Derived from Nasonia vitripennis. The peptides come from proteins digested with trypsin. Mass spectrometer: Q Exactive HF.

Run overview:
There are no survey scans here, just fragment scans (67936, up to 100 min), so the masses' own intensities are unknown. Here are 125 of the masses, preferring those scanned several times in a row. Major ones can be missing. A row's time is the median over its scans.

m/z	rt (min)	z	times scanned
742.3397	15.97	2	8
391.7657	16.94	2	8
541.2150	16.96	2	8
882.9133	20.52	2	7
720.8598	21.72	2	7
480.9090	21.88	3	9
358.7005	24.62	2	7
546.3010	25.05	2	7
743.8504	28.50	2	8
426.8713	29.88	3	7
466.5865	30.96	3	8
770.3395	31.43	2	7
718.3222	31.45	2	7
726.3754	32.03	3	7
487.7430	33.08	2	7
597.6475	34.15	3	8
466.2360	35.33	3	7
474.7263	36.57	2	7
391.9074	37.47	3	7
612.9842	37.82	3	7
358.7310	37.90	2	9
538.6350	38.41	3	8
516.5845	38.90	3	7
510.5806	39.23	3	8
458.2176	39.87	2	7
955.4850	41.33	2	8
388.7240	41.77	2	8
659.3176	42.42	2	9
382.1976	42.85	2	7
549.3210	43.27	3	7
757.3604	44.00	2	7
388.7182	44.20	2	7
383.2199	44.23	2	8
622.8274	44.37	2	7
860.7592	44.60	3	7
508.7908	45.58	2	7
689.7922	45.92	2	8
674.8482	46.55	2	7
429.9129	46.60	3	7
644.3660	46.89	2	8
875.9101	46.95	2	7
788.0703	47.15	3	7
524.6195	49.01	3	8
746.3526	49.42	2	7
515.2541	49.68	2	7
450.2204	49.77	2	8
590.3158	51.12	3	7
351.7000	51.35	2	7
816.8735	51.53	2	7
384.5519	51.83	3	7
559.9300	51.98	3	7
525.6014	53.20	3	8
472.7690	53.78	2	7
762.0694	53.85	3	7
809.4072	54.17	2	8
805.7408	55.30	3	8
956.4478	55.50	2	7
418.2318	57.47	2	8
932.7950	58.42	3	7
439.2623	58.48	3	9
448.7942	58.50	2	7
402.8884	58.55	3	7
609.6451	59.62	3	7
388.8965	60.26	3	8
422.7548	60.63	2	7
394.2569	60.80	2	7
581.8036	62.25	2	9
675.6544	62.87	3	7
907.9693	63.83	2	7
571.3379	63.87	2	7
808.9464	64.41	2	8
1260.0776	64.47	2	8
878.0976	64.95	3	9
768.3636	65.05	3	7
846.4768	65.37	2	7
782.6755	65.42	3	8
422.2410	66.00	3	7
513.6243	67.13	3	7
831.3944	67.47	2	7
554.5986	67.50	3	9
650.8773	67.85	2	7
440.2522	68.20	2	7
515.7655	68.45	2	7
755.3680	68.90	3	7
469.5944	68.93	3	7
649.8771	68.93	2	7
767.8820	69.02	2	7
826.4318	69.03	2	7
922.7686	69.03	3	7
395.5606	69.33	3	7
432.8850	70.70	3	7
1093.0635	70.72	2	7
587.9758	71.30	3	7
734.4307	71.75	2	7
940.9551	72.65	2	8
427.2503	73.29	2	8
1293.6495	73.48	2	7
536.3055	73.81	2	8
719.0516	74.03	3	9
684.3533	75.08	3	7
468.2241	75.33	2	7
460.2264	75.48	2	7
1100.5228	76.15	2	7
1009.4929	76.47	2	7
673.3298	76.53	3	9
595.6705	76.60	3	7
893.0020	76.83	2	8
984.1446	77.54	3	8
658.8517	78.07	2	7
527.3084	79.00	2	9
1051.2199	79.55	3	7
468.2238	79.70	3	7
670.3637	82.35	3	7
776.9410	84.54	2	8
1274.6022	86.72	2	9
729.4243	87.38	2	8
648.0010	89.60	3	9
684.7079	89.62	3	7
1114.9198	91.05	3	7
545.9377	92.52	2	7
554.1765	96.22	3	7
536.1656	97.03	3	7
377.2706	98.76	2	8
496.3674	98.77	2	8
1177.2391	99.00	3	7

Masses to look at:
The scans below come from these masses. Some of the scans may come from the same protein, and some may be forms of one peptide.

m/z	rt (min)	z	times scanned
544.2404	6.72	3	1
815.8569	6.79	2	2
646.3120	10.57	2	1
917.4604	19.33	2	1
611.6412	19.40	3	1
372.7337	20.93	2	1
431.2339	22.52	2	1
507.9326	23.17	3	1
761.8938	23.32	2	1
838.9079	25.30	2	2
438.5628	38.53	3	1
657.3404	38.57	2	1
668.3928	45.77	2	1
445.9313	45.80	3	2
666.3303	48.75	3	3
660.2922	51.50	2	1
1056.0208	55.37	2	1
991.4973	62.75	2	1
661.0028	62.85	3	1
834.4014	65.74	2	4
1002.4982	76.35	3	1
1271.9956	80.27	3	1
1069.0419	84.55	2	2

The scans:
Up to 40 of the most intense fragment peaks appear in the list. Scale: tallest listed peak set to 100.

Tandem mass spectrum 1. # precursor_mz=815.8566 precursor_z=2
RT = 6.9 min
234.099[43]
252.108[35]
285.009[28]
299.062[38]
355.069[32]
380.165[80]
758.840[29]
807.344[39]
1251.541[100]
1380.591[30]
Candidate sequences:
1) GGHQGGQGGQGGGSGYGGR 60%
Annotation: [(234.10, "b3-H2O"), (252.11, "b3"), (380.17, "b4"), (758.84, "y17^2"), (807.34, "prec-NH3^2"), (1251.54, "y15")]

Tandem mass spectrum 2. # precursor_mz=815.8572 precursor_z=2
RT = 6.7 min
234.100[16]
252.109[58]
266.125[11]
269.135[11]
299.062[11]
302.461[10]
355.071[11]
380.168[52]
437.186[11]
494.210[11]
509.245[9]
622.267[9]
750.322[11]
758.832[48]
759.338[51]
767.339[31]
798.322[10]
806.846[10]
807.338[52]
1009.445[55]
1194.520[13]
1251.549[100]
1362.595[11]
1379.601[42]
Candidate sequences:
1) GGHQGGQGGQGGGSGYGGR 90%
Annotation: [(234.10, "b3-H2O"), (252.11, "b3"), (266.13, "int. HQ"), (380.17, "b4"), (437.19, "b5"), (494.21, "b6"), (509.25, "y5"), (622.27, "b7"), (750.32, "y9-NH3"), (758.83, "y17^2"), (759.34, "y17^2 M+1"), (767.34, "y9"), (806.85, "prec-H2O^2"), (807.34, "prec-NH3^2"), (1009.45, "y12"), (1194.52, "y14"), (1251.55, "y15"), (1379.60, "y16")]

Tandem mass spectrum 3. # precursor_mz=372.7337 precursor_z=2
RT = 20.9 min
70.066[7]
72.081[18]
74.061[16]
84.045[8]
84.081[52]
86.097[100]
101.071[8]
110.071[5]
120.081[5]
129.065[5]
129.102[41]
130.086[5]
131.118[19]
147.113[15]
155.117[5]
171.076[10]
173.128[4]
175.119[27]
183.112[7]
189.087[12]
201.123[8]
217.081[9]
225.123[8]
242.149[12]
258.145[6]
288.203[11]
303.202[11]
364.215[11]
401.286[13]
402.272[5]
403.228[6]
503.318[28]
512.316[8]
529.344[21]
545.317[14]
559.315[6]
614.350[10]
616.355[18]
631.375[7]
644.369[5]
Candidate sequences:
1) LQTVGVK 99%
Annotation: [(72.08, "imm(V)"), (74.06, "imm(T)"), (84.05, "imm(Q-NH3)"), (84.08, "imm(K-NH3)"), (86.10, "imm(L/I)"), (101.07, "imm(Q)"), (129.10, "y1-H2O"), (130.09, "y1-NH3"), (147.11, "y1"), (225.12, "b2-NH3"), (242.15, "b2"), (258.15, "int. TVG"), (303.20, "y3"), (402.27, "y4"), (503.32, "y5"), (614.35, "y6-NH3"), (631.38, "y6")]

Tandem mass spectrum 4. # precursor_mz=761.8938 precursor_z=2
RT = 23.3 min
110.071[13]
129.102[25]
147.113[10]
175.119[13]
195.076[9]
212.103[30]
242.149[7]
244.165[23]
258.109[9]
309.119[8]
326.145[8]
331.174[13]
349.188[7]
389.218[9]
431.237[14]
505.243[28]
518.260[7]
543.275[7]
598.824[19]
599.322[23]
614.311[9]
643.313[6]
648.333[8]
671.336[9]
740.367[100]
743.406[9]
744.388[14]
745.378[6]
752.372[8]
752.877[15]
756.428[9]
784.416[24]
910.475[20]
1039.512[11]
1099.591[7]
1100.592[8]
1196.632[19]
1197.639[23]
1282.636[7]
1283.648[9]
Candidate sequences:
1) NPNPPIDKNTFHK as its M+1 isotope 85%
Annotation: [(110.07, "imm(H)"), (129.10, "y1-H2O"), (147.11, "y1"), (195.08, "b2-NH3"), (212.10, "b2"), (309.12, "b3-NH3"), (326.15, "b3"), (431.24, "y3"), (598.82, "y10^2"), (599.32, "y10^2 M+1"), (752.88, "prec-NH3^2"), (1099.59, "y9"), (1100.59, "y9 M+1"), (1196.63, "y10"), (1197.64, "y10 M+1")]

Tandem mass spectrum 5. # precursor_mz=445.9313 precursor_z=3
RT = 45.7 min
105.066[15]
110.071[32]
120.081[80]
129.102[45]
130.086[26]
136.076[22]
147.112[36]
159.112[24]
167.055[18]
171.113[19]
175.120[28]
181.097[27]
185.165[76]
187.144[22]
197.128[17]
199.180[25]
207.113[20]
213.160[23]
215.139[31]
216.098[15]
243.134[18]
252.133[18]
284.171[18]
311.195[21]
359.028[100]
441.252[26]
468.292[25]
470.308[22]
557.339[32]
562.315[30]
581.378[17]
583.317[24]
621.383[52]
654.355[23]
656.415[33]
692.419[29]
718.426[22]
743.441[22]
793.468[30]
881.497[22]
Candidate sequences:
1) VLLEYHLAHLK 98%
Annotation: [(110.07, "imm(H)"), (129.10, "y1-H2O"), (130.09, "y1-NH3"), (136.08, "imm(Y)"), (147.11, "y1"), (185.17, "a2"), (213.16, "b2"), (441.25, "y7^2"), (468.29, "y4"), (562.32, "y9^2"), (581.38, "y5"), (881.50, "y7")]

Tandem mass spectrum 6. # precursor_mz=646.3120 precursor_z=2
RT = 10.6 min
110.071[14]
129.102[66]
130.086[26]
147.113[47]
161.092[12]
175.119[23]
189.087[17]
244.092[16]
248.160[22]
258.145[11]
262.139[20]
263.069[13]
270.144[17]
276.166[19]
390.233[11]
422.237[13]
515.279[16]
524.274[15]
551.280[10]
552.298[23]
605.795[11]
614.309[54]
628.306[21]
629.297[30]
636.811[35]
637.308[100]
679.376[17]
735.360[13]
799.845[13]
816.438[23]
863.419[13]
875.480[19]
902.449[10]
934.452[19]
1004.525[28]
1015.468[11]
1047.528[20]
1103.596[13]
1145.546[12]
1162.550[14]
Candidate sequences:
1) M(ox)DNVHKEFQK 90%
Annotation: [(110.07, "imm(H)"), (129.10, "y1-H2O"), (130.09, "y1-NH3"), (147.11, "y1"), (258.15, "y2-NH3"), (263.07, "b2"), (422.24, "y3"), (515.28, "y8^2"), (551.28, "y4"), (614.31, "prec-CH4SO^2"), (637.31, "prec-H2O^2"), (679.38, "y5"), (816.44, "y6")]
Likely co-fragmented peptide: STVEDEKIKDK, 2+, precursor 646.34. Ions: b2 189.09, y2 262.14, y3 390.23, y7 875.48, b8 902.45, y8 1004.53, y9 1103.60

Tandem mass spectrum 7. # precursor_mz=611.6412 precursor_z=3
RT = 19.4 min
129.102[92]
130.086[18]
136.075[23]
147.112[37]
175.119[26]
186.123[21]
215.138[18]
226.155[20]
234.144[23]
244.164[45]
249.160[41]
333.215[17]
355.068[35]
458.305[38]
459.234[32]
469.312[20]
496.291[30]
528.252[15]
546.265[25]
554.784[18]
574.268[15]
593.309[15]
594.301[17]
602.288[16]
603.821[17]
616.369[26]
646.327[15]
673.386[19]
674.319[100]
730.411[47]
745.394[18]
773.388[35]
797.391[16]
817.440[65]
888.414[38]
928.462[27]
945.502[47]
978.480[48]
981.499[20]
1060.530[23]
Candidate sequences:
1) RGSSASQVDQSGGPSVVSK 99%
Annotation: [(129.10, "y1-H2O"), (130.09, "y1-NH3"), (147.11, "y1"), (234.14, "y2"), (333.22, "y3"), (459.23, "b5"), (528.25, "b6-H2O"), (546.27, "b6"), (616.37, "y6"), (646.33, "a7"), (673.39, "y7"), (674.32, "b7"), (730.41, "y8"), (745.39, "a8"), (773.39, "b8"), (817.44, "y9"), (888.41, "b9"), (928.46, "y10-NH3"), (945.50, "y10"), (1060.53, "y11")]

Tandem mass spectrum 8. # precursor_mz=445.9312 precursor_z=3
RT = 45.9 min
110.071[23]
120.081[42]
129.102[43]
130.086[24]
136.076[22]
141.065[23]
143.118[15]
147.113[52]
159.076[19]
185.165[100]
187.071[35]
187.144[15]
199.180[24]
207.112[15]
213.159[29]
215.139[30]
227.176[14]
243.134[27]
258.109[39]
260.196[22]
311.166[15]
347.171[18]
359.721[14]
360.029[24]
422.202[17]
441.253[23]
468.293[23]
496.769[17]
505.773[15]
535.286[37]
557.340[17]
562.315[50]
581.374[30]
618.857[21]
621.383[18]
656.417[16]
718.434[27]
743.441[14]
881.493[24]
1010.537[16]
Same precursor as scan 5 and at about the same time. Shared peaks include that scan's b2, y1, y4, y5, y7, y7^2 and y9^2.
Candidate sequences:
1) VLLEYHLAHLK 99%
Annotation: [(110.07, "imm(H)"), (129.10, "y1-H2O"), (130.09, "y1-NH3"), (136.08, "imm(Y)"), (147.11, "y1"), (185.17, "a2"), (199.18, "int. LL-CO"), (213.16, "b2"), (215.14, "int. LE-CO"), (227.18, "int. LL"), (243.13, "int. LE"), (260.20, "y2"), (359.72, "y6^2"), (441.25, "y7^2"), (468.29, "y4"), (496.77, "y8-H2O^2"), (505.77, "y8^2"), (562.32, "y9^2"), (581.37, "y5"), (618.86, "y10^2"), (718.43, "y6"), (881.49, "y7"), (1010.54, "y8")]

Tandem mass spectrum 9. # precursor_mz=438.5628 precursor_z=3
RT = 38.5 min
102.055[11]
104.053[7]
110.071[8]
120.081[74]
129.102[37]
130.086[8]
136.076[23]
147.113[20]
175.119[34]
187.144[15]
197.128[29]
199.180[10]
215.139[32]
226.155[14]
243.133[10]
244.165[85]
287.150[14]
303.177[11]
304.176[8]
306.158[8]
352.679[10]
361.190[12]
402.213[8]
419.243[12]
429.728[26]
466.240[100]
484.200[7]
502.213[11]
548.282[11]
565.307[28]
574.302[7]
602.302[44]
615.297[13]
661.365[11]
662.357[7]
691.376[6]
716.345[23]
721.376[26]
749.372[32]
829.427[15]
Candidate sequences:
1) FRPSNFVYQR 99%
Annotation: [(120.08, "imm(F)"), (136.08, "imm(Y)"), (175.12, "y1"), (287.15, "b2-NH3"), (303.18, "y2"), (304.18, "b2"), (466.24, "y3"), (548.28, "y4-NH3"), (565.31, "y4"), (602.30, "b5"), (721.38, "a6"), (749.37, "b6")]

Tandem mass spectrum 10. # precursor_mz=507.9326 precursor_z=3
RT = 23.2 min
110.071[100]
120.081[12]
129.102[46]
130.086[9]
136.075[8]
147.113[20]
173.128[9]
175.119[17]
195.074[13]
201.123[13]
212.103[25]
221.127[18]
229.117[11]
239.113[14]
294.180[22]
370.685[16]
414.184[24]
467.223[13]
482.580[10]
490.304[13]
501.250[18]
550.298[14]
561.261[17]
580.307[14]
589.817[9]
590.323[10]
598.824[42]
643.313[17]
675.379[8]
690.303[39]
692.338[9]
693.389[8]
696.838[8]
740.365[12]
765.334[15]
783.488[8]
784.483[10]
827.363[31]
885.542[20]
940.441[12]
Candidate sequences:
1) NPNPPIDKNTFHK 90%
Annotation: [(110.07, "imm(H)"), (120.08, "imm(F)"), (129.10, "y1-H2O"), (130.09, "y1-NH3"), (147.11, "y1"), (195.07, "b2-NH3"), (212.10, "b2"), (550.30, "y9^2"), (589.82, "y10-H2O^2"), (590.32, "y10-NH3^2"), (598.82, "y10^2")]
Likely co-fragmented peptide: HTVEILHEEQER, 3+, precursor 507.25. Ions: y1 175.12, b2 239.11, b4 467.22, y4 561.26, b5 580.31, y5 690.30, b6 693.39, y6 827.36

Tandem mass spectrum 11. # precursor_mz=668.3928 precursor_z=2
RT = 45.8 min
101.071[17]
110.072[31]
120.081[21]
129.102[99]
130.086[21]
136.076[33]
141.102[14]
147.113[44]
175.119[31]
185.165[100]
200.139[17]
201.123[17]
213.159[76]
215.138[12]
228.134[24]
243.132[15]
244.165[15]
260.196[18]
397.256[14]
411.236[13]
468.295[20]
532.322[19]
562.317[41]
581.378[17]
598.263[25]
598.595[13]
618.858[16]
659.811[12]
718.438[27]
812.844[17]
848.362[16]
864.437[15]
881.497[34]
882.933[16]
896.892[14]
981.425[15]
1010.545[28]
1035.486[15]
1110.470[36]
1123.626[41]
Same neutral mass as scan 8, at another charge and at about the same time. The peaks in common include that scan's y2, y4, y5, y6, y7, y8, y9^2 and y10^2.
Candidate sequences:
1) VLLEYHLAHLK 99%
Annotation: [(110.07, "imm(H)"), (129.10, "y1-H2O"), (130.09, "y1-NH3"), (136.08, "imm(Y)"), (147.11, "y1"), (185.17, "a2"), (213.16, "b2"), (260.20, "y2"), (397.26, "y3"), (468.30, "y4"), (562.32, "y9^2"), (581.38, "y5"), (618.86, "y10^2"), (718.44, "y6"), (881.50, "y7"), (1010.55, "y8"), (1123.63, "y9")]

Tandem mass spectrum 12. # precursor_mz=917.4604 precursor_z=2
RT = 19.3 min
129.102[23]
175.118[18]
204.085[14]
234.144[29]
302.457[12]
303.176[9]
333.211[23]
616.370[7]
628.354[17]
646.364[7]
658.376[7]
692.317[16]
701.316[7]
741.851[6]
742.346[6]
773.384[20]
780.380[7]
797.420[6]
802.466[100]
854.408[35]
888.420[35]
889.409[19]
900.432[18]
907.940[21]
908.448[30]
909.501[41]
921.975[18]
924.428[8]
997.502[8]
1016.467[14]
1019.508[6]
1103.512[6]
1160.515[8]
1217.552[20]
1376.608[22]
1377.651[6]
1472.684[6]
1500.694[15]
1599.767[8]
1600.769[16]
Candidate sequences:
1) RGSSASQVDQSGGPSVVSK as its M+1 isotope 99%
Annotation: [(129.10, "y1-H2O"), (234.14, "y2"), (333.21, "y3"), (616.37, "y6"), (692.32, "b15-H2O^2"), (701.32, "b15^2"), (741.85, "b16-H2O^2"), (742.35, "b16-NH3^2"), (773.38, "b8"), (888.42, "b9"), (907.94, "prec-H2O^2"), (908.45, "prec-NH3^2"), (1016.47, "b10"), (1103.51, "b11"), (1160.52, "b12"), (1217.55, "b13"), (1500.69, "b16"), (1599.77, "b17"), (1600.77, "b17 M+1")]

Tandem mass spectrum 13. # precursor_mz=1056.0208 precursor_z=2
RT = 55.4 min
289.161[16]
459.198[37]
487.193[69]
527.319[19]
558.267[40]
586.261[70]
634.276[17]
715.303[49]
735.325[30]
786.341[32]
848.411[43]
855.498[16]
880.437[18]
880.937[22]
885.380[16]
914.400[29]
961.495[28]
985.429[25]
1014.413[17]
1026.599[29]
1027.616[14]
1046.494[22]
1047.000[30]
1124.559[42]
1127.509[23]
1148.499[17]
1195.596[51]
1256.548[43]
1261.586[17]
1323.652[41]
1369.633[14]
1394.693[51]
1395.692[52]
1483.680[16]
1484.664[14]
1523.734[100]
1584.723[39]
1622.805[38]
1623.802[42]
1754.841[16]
Candidate sequences:
1) KVEGITNIELEENSC(cam)TFK 90%
Annotation: [(527.32, "b5"), (855.50, "b8"), (885.38, "y7"), (1014.41, "y8"), (1127.51, "y9"), (1256.55, "y10"), (1369.63, "y11"), (1483.68, "y12"), (1584.72, "y13"), (1754.84, "y15")]
Likely co-fragmented peptide: AYDHVEAQAYILTSEEGGR, 2+, precursor 1055.00. Ions: y3 289.16, b4 487.19, b5 586.26, y6 634.28, b6 715.30, y7 735.33, b7 786.34, y8 848.41, b8 914.40, y9 961.50, y10 1124.56, b10 1148.50, y11 1195.60, b11 1261.59, y12 1323.65, y13 1394.69, y14 1523.73, y15 1622.81

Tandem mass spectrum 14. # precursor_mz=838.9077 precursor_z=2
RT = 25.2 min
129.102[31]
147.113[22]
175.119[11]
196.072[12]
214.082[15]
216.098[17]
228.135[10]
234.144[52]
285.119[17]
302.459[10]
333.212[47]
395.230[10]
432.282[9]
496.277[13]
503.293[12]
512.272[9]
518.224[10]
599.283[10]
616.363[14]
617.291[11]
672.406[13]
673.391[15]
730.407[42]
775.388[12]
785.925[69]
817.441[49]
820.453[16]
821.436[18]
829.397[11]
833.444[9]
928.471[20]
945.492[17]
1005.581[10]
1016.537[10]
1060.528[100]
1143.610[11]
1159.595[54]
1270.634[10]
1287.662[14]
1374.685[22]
Against scan 7, the neutral mass is about 156.10 Da lighter. Shared peaks include scan 7's y2, y3, y6, y7, y8, y9, y10 and y11. Moved by the same mass: that scan's b7 to 518.22 (b6 here), b8 to 617.29 (b7 here).
Candidate sequences:
1) GSSASQVDQSGGPSVVSK 99%
Annotation: [(129.10, "y1-H2O"), (147.11, "y1"), (214.08, "b3-H2O"), (216.10, "int. SQ"), (228.14, "int. QV"), (234.14, "y2"), (285.12, "b4-H2O"), (333.21, "y3"), (432.28, "y4"), (518.22, "b6"), (599.28, "b7-H2O"), (616.36, "y6"), (617.29, "b7"), (673.39, "y7"), (730.41, "y8"), (817.44, "y9"), (928.47, "y10-NH3"), (945.49, "y10"), (1060.53, "y11"), (1159.60, "y12"), (1270.63, "y13-NH3"), (1287.66, "y13"), (1374.69, "y14")]

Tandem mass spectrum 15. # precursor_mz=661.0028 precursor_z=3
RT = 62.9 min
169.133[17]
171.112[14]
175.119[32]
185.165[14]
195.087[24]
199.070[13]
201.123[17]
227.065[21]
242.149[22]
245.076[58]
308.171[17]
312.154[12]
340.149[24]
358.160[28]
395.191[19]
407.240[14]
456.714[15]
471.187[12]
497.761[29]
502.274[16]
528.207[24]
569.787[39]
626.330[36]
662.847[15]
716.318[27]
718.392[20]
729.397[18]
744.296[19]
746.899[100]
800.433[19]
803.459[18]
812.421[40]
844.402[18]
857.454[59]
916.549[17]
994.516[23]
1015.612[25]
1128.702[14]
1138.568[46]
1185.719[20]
Candidate sequences:
1) EDLMGLAIGSHGANIQQAR 99%
Annotation: [(171.11, "int. GL"), (175.12, "y1"), (227.07, "b2-H2O"), (242.15, "int. IQ"), (245.08, "b2"), (340.15, "b3-H2O"), (358.16, "b3"), (471.19, "b4-H2O"), (497.76, "y9^2"), (502.27, "y4"), (528.21, "b5-H2O"), (569.79, "y11^2"), (626.33, "y12^2"), (718.39, "y14^2"), (729.40, "y6"), (746.90, "y15^2"), (800.43, "y7"), (812.42, "y16^2"), (857.45, "y8"), (994.52, "y9"), (1138.57, "y11")]
Likely co-fragmented peptide: HGIVIVSSILER, 2+, precursor 661.89. Ions: b2 195.09, b3 308.17, b4 407.24, y7 803.46, y8 916.55, y9 1015.61, y10 1128.70, y11 1185.72

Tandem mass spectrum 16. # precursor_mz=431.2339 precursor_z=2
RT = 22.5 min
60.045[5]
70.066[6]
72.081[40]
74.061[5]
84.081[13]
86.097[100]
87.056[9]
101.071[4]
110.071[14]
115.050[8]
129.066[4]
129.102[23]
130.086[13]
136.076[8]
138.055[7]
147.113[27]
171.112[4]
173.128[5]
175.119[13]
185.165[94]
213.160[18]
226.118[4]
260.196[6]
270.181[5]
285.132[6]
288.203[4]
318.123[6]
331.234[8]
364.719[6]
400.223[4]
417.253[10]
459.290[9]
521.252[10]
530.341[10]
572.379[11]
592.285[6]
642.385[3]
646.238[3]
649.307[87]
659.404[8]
Candidate sequences:
1) VIGASVC(cam)R 98%
Annotation: [(60.05, "imm(S)"), (72.08, "imm(V)"), (86.10, "imm(L/I)"), (101.07, "int. GA-CO"), (129.07, "int. GA"), (171.11, "int. IG"), (175.12, "y1"), (185.17, "a2"), (213.16, "b2"), (270.18, "b3"), (318.12, "y2-NH3"), (521.25, "y4"), (592.29, "y5"), (649.31, "y6")]

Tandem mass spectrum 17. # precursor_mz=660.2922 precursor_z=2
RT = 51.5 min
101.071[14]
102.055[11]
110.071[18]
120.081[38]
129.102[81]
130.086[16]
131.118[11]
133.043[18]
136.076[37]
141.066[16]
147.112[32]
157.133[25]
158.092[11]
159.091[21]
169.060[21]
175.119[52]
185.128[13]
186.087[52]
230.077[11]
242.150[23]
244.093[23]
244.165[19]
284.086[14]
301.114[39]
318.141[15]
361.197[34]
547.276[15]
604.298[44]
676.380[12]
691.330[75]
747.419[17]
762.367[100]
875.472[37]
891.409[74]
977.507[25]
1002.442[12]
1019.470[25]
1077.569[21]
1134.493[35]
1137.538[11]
Candidate sequences:
1) ANDQEASGWWR 99%
Annotation: [(101.07, "imm(Q)"), (102.06, "imm(E)"), (158.09, "a2"), (159.09, "imm(W)"), (169.06, "b2-NH3"), (175.12, "y1"), (186.09, "b2"), (230.08, "int. ND"), (244.09, "int. DQ"), (284.09, "b3-NH3"), (301.11, "b3"), (361.20, "y2"), (547.28, "y3"), (604.30, "y4"), (691.33, "y5"), (762.37, "y6"), (891.41, "y7"), (1002.44, "y8-NH3"), (1019.47, "y8"), (1134.49, "y9")]

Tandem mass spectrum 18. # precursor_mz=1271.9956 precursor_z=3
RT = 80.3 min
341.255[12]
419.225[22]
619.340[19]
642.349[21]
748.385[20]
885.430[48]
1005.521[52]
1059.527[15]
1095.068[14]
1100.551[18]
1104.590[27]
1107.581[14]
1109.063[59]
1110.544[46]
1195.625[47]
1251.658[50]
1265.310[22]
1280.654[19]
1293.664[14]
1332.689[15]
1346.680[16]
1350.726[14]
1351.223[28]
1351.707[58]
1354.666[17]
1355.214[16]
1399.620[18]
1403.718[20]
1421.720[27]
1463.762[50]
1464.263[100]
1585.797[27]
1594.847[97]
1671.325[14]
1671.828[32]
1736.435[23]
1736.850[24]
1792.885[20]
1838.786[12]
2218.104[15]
Candidate sequences:
1) VKIEGDNEPQPTIPREEGQVPFVFVGTVESISNAK as its M+3 isotope 90%
Annotation: [(341.26, "b3"), (419.23, "y4"), (619.34, "y6"), (642.35, "b6"), (748.39, "y7"), (885.43, "b8"), (1005.52, "y10"), (1059.53, "b19^2"), (1100.55, "b20-NH3^2"), (1104.59, "y11"), (1109.06, "b20^2"), (1110.54, "b10"), (1195.63, "y22^2"), (1251.66, "y12"), (1265.31, "prec-NH3^3"), (1280.65, "b23^2"), (1350.73, "y13"), (1351.22, "y25^2"), (1403.72, "b25^2"), (1421.72, "b13"), (1463.76, "y27^2"), (1464.26, "y27^2 M+1"), (1594.85, "y15"), (1671.33, "y31^2"), (1671.83, "y31^2 M+1")]

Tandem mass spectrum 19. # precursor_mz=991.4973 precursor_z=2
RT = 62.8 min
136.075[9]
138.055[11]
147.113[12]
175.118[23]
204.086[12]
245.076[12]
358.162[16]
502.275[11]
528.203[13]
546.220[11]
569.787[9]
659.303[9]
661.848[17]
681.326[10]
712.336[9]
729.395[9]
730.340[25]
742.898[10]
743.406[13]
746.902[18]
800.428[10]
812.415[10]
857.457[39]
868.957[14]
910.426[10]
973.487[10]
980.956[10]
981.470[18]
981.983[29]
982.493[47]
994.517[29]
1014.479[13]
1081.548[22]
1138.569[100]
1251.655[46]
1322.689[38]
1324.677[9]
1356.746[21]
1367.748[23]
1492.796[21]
Candidate sequences:
1) EDLMGLAIGSHGANIQQAR as its M+1 isotope 99%
Annotation: [(175.12, "y1"), (245.08, "b2"), (358.16, "b3"), (502.28, "y4"), (528.20, "b5-H2O"), (546.22, "b5"), (569.79, "y11^2"), (659.30, "b6"), (661.85, "y13^2"), (712.34, "b7-H2O"), (729.40, "y6"), (730.34, "b7"), (746.90, "y15^2"), (800.43, "y7"), (812.42, "y16^2"), (857.46, "y8"), (868.96, "y17^2"), (981.98, "prec-H2O^2"), (982.49, "prec-NH3^2"), (994.52, "y9"), (1081.55, "y10"), (1138.57, "y11"), (1251.66, "y12"), (1322.69, "y13"), (1492.80, "y15")]

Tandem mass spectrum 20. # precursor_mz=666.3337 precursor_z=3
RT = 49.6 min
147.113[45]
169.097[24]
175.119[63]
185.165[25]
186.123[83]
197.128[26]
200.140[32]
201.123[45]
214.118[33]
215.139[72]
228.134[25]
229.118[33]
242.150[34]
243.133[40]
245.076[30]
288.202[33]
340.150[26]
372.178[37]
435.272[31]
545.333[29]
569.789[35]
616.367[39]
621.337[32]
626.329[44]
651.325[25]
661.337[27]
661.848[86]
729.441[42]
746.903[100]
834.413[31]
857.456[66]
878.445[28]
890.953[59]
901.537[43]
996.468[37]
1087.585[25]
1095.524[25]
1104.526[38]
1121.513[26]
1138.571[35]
Relative to scan 15, the neutral mass is about 15.99 Da heavier. Recurring here: that scan's b2, y1, y8, y11, y11^2, y12^2 and y15^2.
Candidate sequences:
1) EDLM(ox)GLAIGSHGANIQQAR 90%
Annotation: [(175.12, "y1"), (242.15, "int. GLA"), (245.08, "b2"), (340.15, "b3-H2O"), (569.79, "y11^2"), (626.33, "y12^2"), (661.85, "y13^2"), (746.90, "y15^2"), (857.46, "y8"), (1138.57, "y11")]

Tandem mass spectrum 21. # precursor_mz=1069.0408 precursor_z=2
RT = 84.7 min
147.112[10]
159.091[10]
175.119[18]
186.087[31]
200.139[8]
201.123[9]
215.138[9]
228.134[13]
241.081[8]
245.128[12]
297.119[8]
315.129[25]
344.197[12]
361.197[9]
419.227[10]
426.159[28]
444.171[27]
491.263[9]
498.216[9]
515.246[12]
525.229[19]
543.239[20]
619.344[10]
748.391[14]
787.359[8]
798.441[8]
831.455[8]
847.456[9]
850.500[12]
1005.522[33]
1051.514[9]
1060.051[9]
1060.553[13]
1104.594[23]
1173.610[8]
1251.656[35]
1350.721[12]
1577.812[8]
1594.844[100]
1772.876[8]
Candidate sequences:
1) EEGQVPFVFVGTVESISNAK 99%
Annotation: [(147.11, "y1"), (186.09, "int. GQ"), (200.14, "y2-H2O"), (201.12, "y2-NH3"), (228.13, "int. QV"), (241.08, "b2-H2O"), (245.13, "int. PF"), (297.12, "int. EGQ-H2O"), (315.13, "int. EGQ"), (344.20, "int. VPF"), (419.23, "y4"), (426.16, "b4-H2O"), (444.17, "b4"), (491.26, "int. PFVF"), (515.25, "a5"), (525.23, "b5-H2O"), (543.24, "b5"), (619.34, "y6"), (748.39, "y7"), (787.36, "b7"), (847.46, "y8"), (1005.52, "y10"), (1060.05, "prec-H2O^2"), (1060.55, "prec-H2O^2 M+1"), (1104.59, "y11"), (1251.66, "y12"), (1350.72, "y13"), (1577.81, "y15-NH3"), (1594.84, "y15")]

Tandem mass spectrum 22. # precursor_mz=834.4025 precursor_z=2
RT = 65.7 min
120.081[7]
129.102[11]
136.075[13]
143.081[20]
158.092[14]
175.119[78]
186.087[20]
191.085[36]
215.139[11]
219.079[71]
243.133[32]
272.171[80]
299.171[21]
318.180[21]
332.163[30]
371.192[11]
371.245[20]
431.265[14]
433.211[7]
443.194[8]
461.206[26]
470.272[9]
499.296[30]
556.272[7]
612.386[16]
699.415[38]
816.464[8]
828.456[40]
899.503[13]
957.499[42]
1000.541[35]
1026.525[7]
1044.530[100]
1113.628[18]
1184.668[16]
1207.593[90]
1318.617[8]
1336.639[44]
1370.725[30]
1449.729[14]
Candidate sequences:
1) SMLEYSEESIQVPR 99%
Annotation: [(136.08, "imm(Y)"), (158.09, "y1-NH3"), (175.12, "y1"), (191.09, "a2"), (215.14, "int. LE-CO"), (219.08, "b2"), (243.13, "int. LE"), (272.17, "y2"), (332.16, "b3"), (433.21, "a4"), (443.19, "b4-H2O"), (461.21, "b4"), (499.30, "y4"), (612.39, "y5"), (699.42, "y6"), (828.46, "y7"), (957.50, "y8"), (1026.53, "y9-H2O"), (1044.53, "y9"), (1207.59, "y10"), (1318.62, "y11-H2O"), (1336.64, "y11"), (1449.73, "y12")]
Likely co-fragmented peptide: NAIGEAITSATAVVHSK, 2+, precursor 834.95. Ions: b2 186.09, b3 299.17, y4 470.27, b6 556.27, y10 1000.54, y11 1113.63, y12 1184.67, y14 1370.73

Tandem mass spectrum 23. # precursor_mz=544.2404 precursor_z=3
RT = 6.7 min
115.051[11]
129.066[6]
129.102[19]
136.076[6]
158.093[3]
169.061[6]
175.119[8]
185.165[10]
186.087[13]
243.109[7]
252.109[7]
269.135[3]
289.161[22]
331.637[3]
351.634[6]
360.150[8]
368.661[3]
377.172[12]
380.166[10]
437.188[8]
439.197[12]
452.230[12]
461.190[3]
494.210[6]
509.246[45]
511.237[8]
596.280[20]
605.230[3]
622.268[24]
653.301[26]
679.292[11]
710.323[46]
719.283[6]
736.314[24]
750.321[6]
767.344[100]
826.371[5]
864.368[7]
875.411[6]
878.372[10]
The same neutral mass as scan 2, in a different charge state and at about the same time. The peaks in common include scan 2's b3, b4, b5, b6, b7, y5 and y9.
Candidate sequences:
1) GGHQGGQGGQGGGSGYGGR 99%
Annotation: [(115.05, "b2"), (136.08, "imm(Y)"), (158.09, "y1-NH3"), (175.12, "y1"), (186.09, "int. QG"), (243.11, "int. QGG"), (252.11, "b3"), (289.16, "y3"), (331.64, "b8-NH3^2"), (360.15, "b9-NH3^2"), (368.66, "b9^2"), (380.17, "b4"), (437.19, "b5"), (439.20, "y10-H2O^2"), (452.23, "y4"), (494.21, "b6"), (509.25, "y5"), (596.28, "y6"), (622.27, "b7"), (653.30, "y7"), (679.29, "b8"), (710.32, "y8"), (719.28, "b9-NH3"), (736.31, "b9"), (750.32, "y9-NH3"), (767.34, "y9"), (864.37, "b10"), (878.37, "y10-NH3")]

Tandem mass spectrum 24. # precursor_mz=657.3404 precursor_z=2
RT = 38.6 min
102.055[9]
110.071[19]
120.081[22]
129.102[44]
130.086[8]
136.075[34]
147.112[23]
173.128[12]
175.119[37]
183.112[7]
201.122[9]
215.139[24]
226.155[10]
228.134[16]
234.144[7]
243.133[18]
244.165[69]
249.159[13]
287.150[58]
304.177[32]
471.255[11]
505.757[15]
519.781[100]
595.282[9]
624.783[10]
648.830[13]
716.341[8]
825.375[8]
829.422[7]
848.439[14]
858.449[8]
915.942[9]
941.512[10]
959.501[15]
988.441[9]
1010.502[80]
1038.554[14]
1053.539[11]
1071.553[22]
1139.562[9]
Candidate sequences:
1) FRPSNFVYQR 90%
Annotation: [(120.08, "imm(F)"), (136.08, "imm(Y)"), (175.12, "y1"), (287.15, "b2-NH3"), (304.18, "b2"), (505.76, "y8^2"), (648.83, "prec-NH3^2"), (848.44, "b7"), (1010.50, "y8"), (1139.56, "b9")]

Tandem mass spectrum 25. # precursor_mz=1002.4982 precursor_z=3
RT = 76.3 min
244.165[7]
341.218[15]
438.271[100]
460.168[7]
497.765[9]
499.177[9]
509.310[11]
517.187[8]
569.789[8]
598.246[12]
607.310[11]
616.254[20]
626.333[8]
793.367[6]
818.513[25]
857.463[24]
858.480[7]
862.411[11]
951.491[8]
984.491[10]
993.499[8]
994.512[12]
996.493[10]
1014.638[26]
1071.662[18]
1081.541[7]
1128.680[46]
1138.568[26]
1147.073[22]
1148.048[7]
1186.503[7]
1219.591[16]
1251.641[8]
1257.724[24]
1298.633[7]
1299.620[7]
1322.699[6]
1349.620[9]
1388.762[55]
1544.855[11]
Compared with scan 15, this peptide measures about 1024.49 Da heavier. The peaks in common include that scan's y8, y9, y9^2, y11, y11^2 and y12^2.
Candidate sequences:
1) YTDEFNVREDLMGLAIGSHGANIQQAR 60%
Annotation: [(497.77, "y9^2"), (569.79, "y11^2"), (626.33, "y12^2"), (857.46, "y8"), (994.51, "y9"), (996.49, "prec-H2O^3"), (1081.54, "y10"), (1138.57, "y11"), (1251.64, "y12"), (1322.70, "y13")]
Likely co-fragmented peptide: DGDATGVMEGGPVPVLAPPPK, 2+, precursor 1002.51. Ions: y2 244.17, y3 341.22, y4 438.27, b5 460.17, y5 509.31, b6 517.19, b7 616.25, y8 818.51, y10 1014.64, y11 1071.66, y12 1128.68, b13 1186.50, y13 1257.72, y14 1388.76, y16 1544.86

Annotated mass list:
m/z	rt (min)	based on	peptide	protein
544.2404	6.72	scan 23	GGHQGGQGGQGGGSGYGGR	Agenet-like domain-containing protein (A0A7M7HC41)
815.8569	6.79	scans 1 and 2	GGHQGGQGGQGGGSGYGGR	Agenet-like domain-containing protein (A0A7M7HC41)
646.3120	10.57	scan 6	M(ox)DNVHKEFQK	Agenet-like domain-containing protein (A0A7M7HC41)
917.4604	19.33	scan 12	RGSSASQVDQSGGPSVVSK as its M+1 isotope	Agenet-like domain-containing protein (A0A7M7HC41)
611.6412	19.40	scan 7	RGSSASQVDQSGGPSVVSK	Agenet-like domain-containing protein (A0A7M7HC41)
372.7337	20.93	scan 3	LQTVGVK	Agenet-like domain-containing protein (A0A7M7HC41)
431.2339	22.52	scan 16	VIGASVC(cam)R	Agenet-like domain-containing protein (A0A7M7HC41)
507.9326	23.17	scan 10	NPNPPIDKNTFHK	Agenet-like domain-containing protein (A0A7M7HC41)
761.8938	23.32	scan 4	NPNPPIDKNTFHK as its M+1 isotope	Agenet-like domain-containing protein (A0A7M7HC41)
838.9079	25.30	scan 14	GSSASQVDQSGGPSVVSK	Agenet-like domain-containing protein (A0A7M7HC41)
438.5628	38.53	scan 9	FRPSNFVYQR	Agenet-like domain-containing protein (A0A7M7HC41)
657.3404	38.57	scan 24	FRPSNFVYQR	Agenet-like domain-containing protein (A0A7M7HC41)
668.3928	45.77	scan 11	VLLEYHLAHLK	Agenet-like domain-containing protein (A0A7M7HC41)
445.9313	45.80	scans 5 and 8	VLLEYHLAHLK	Agenet-like domain-containing protein (A0A7M7HC41)
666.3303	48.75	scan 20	EDLM(ox)GLAIGSHGANIQQAR	Agenet-like domain-containing protein (A0A7M7HC41)
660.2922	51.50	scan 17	ANDQEASGWWR	Agenet-like domain-containing protein (A0A7M7HC41)
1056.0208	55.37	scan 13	KVEGITNIELEENSC(cam)TFK	Agenet-like domain-containing protein (A0A7M7HC41)
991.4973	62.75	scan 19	EDLMGLAIGSHGANIQQAR as its M+1 isotope	Agenet-like domain-containing protein (A0A7M7HC41)
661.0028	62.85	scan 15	EDLMGLAIGSHGANIQQAR	Agenet-like domain-containing protein (A0A7M7HC41)
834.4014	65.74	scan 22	SMLEYSEESIQVPR	Agenet-like domain-containing protein (A0A7M7HC41)
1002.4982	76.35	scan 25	YTDEFNVREDLMGLAIGSHGANIQQAR (uncertain)	Agenet-like domain-containing protein (A0A7M7HC41), if the peptide is right
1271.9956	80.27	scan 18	VKIEGDNEPQPTIPREEGQVPFVFVGTVESISNAK as its M+3 isotope	Agenet-like domain-containing protein (A0A7M7HC41)
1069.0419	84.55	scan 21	EEGQVPFVFVGTVESISNAK	Agenet-like domain-containing protein (A0A7M7HC41)

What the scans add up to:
- Scans 2, 3, 4, 5, 6, 7, 8, 9, 10, 11, 12, 13, 14, 15, 16, 17, 18, 19, 20, 21, 22, 23 and 24: 15 peptides of Agenet-like domain-containing protein (100121281, A0A7M7HC41). These scans cover residues 71-81, 116-128, 143-160, 214-230, 252-288, 302-315, 346-391, 481-499 and 574-592 of its 642 residues. Scans 1 and 25 may belong here too.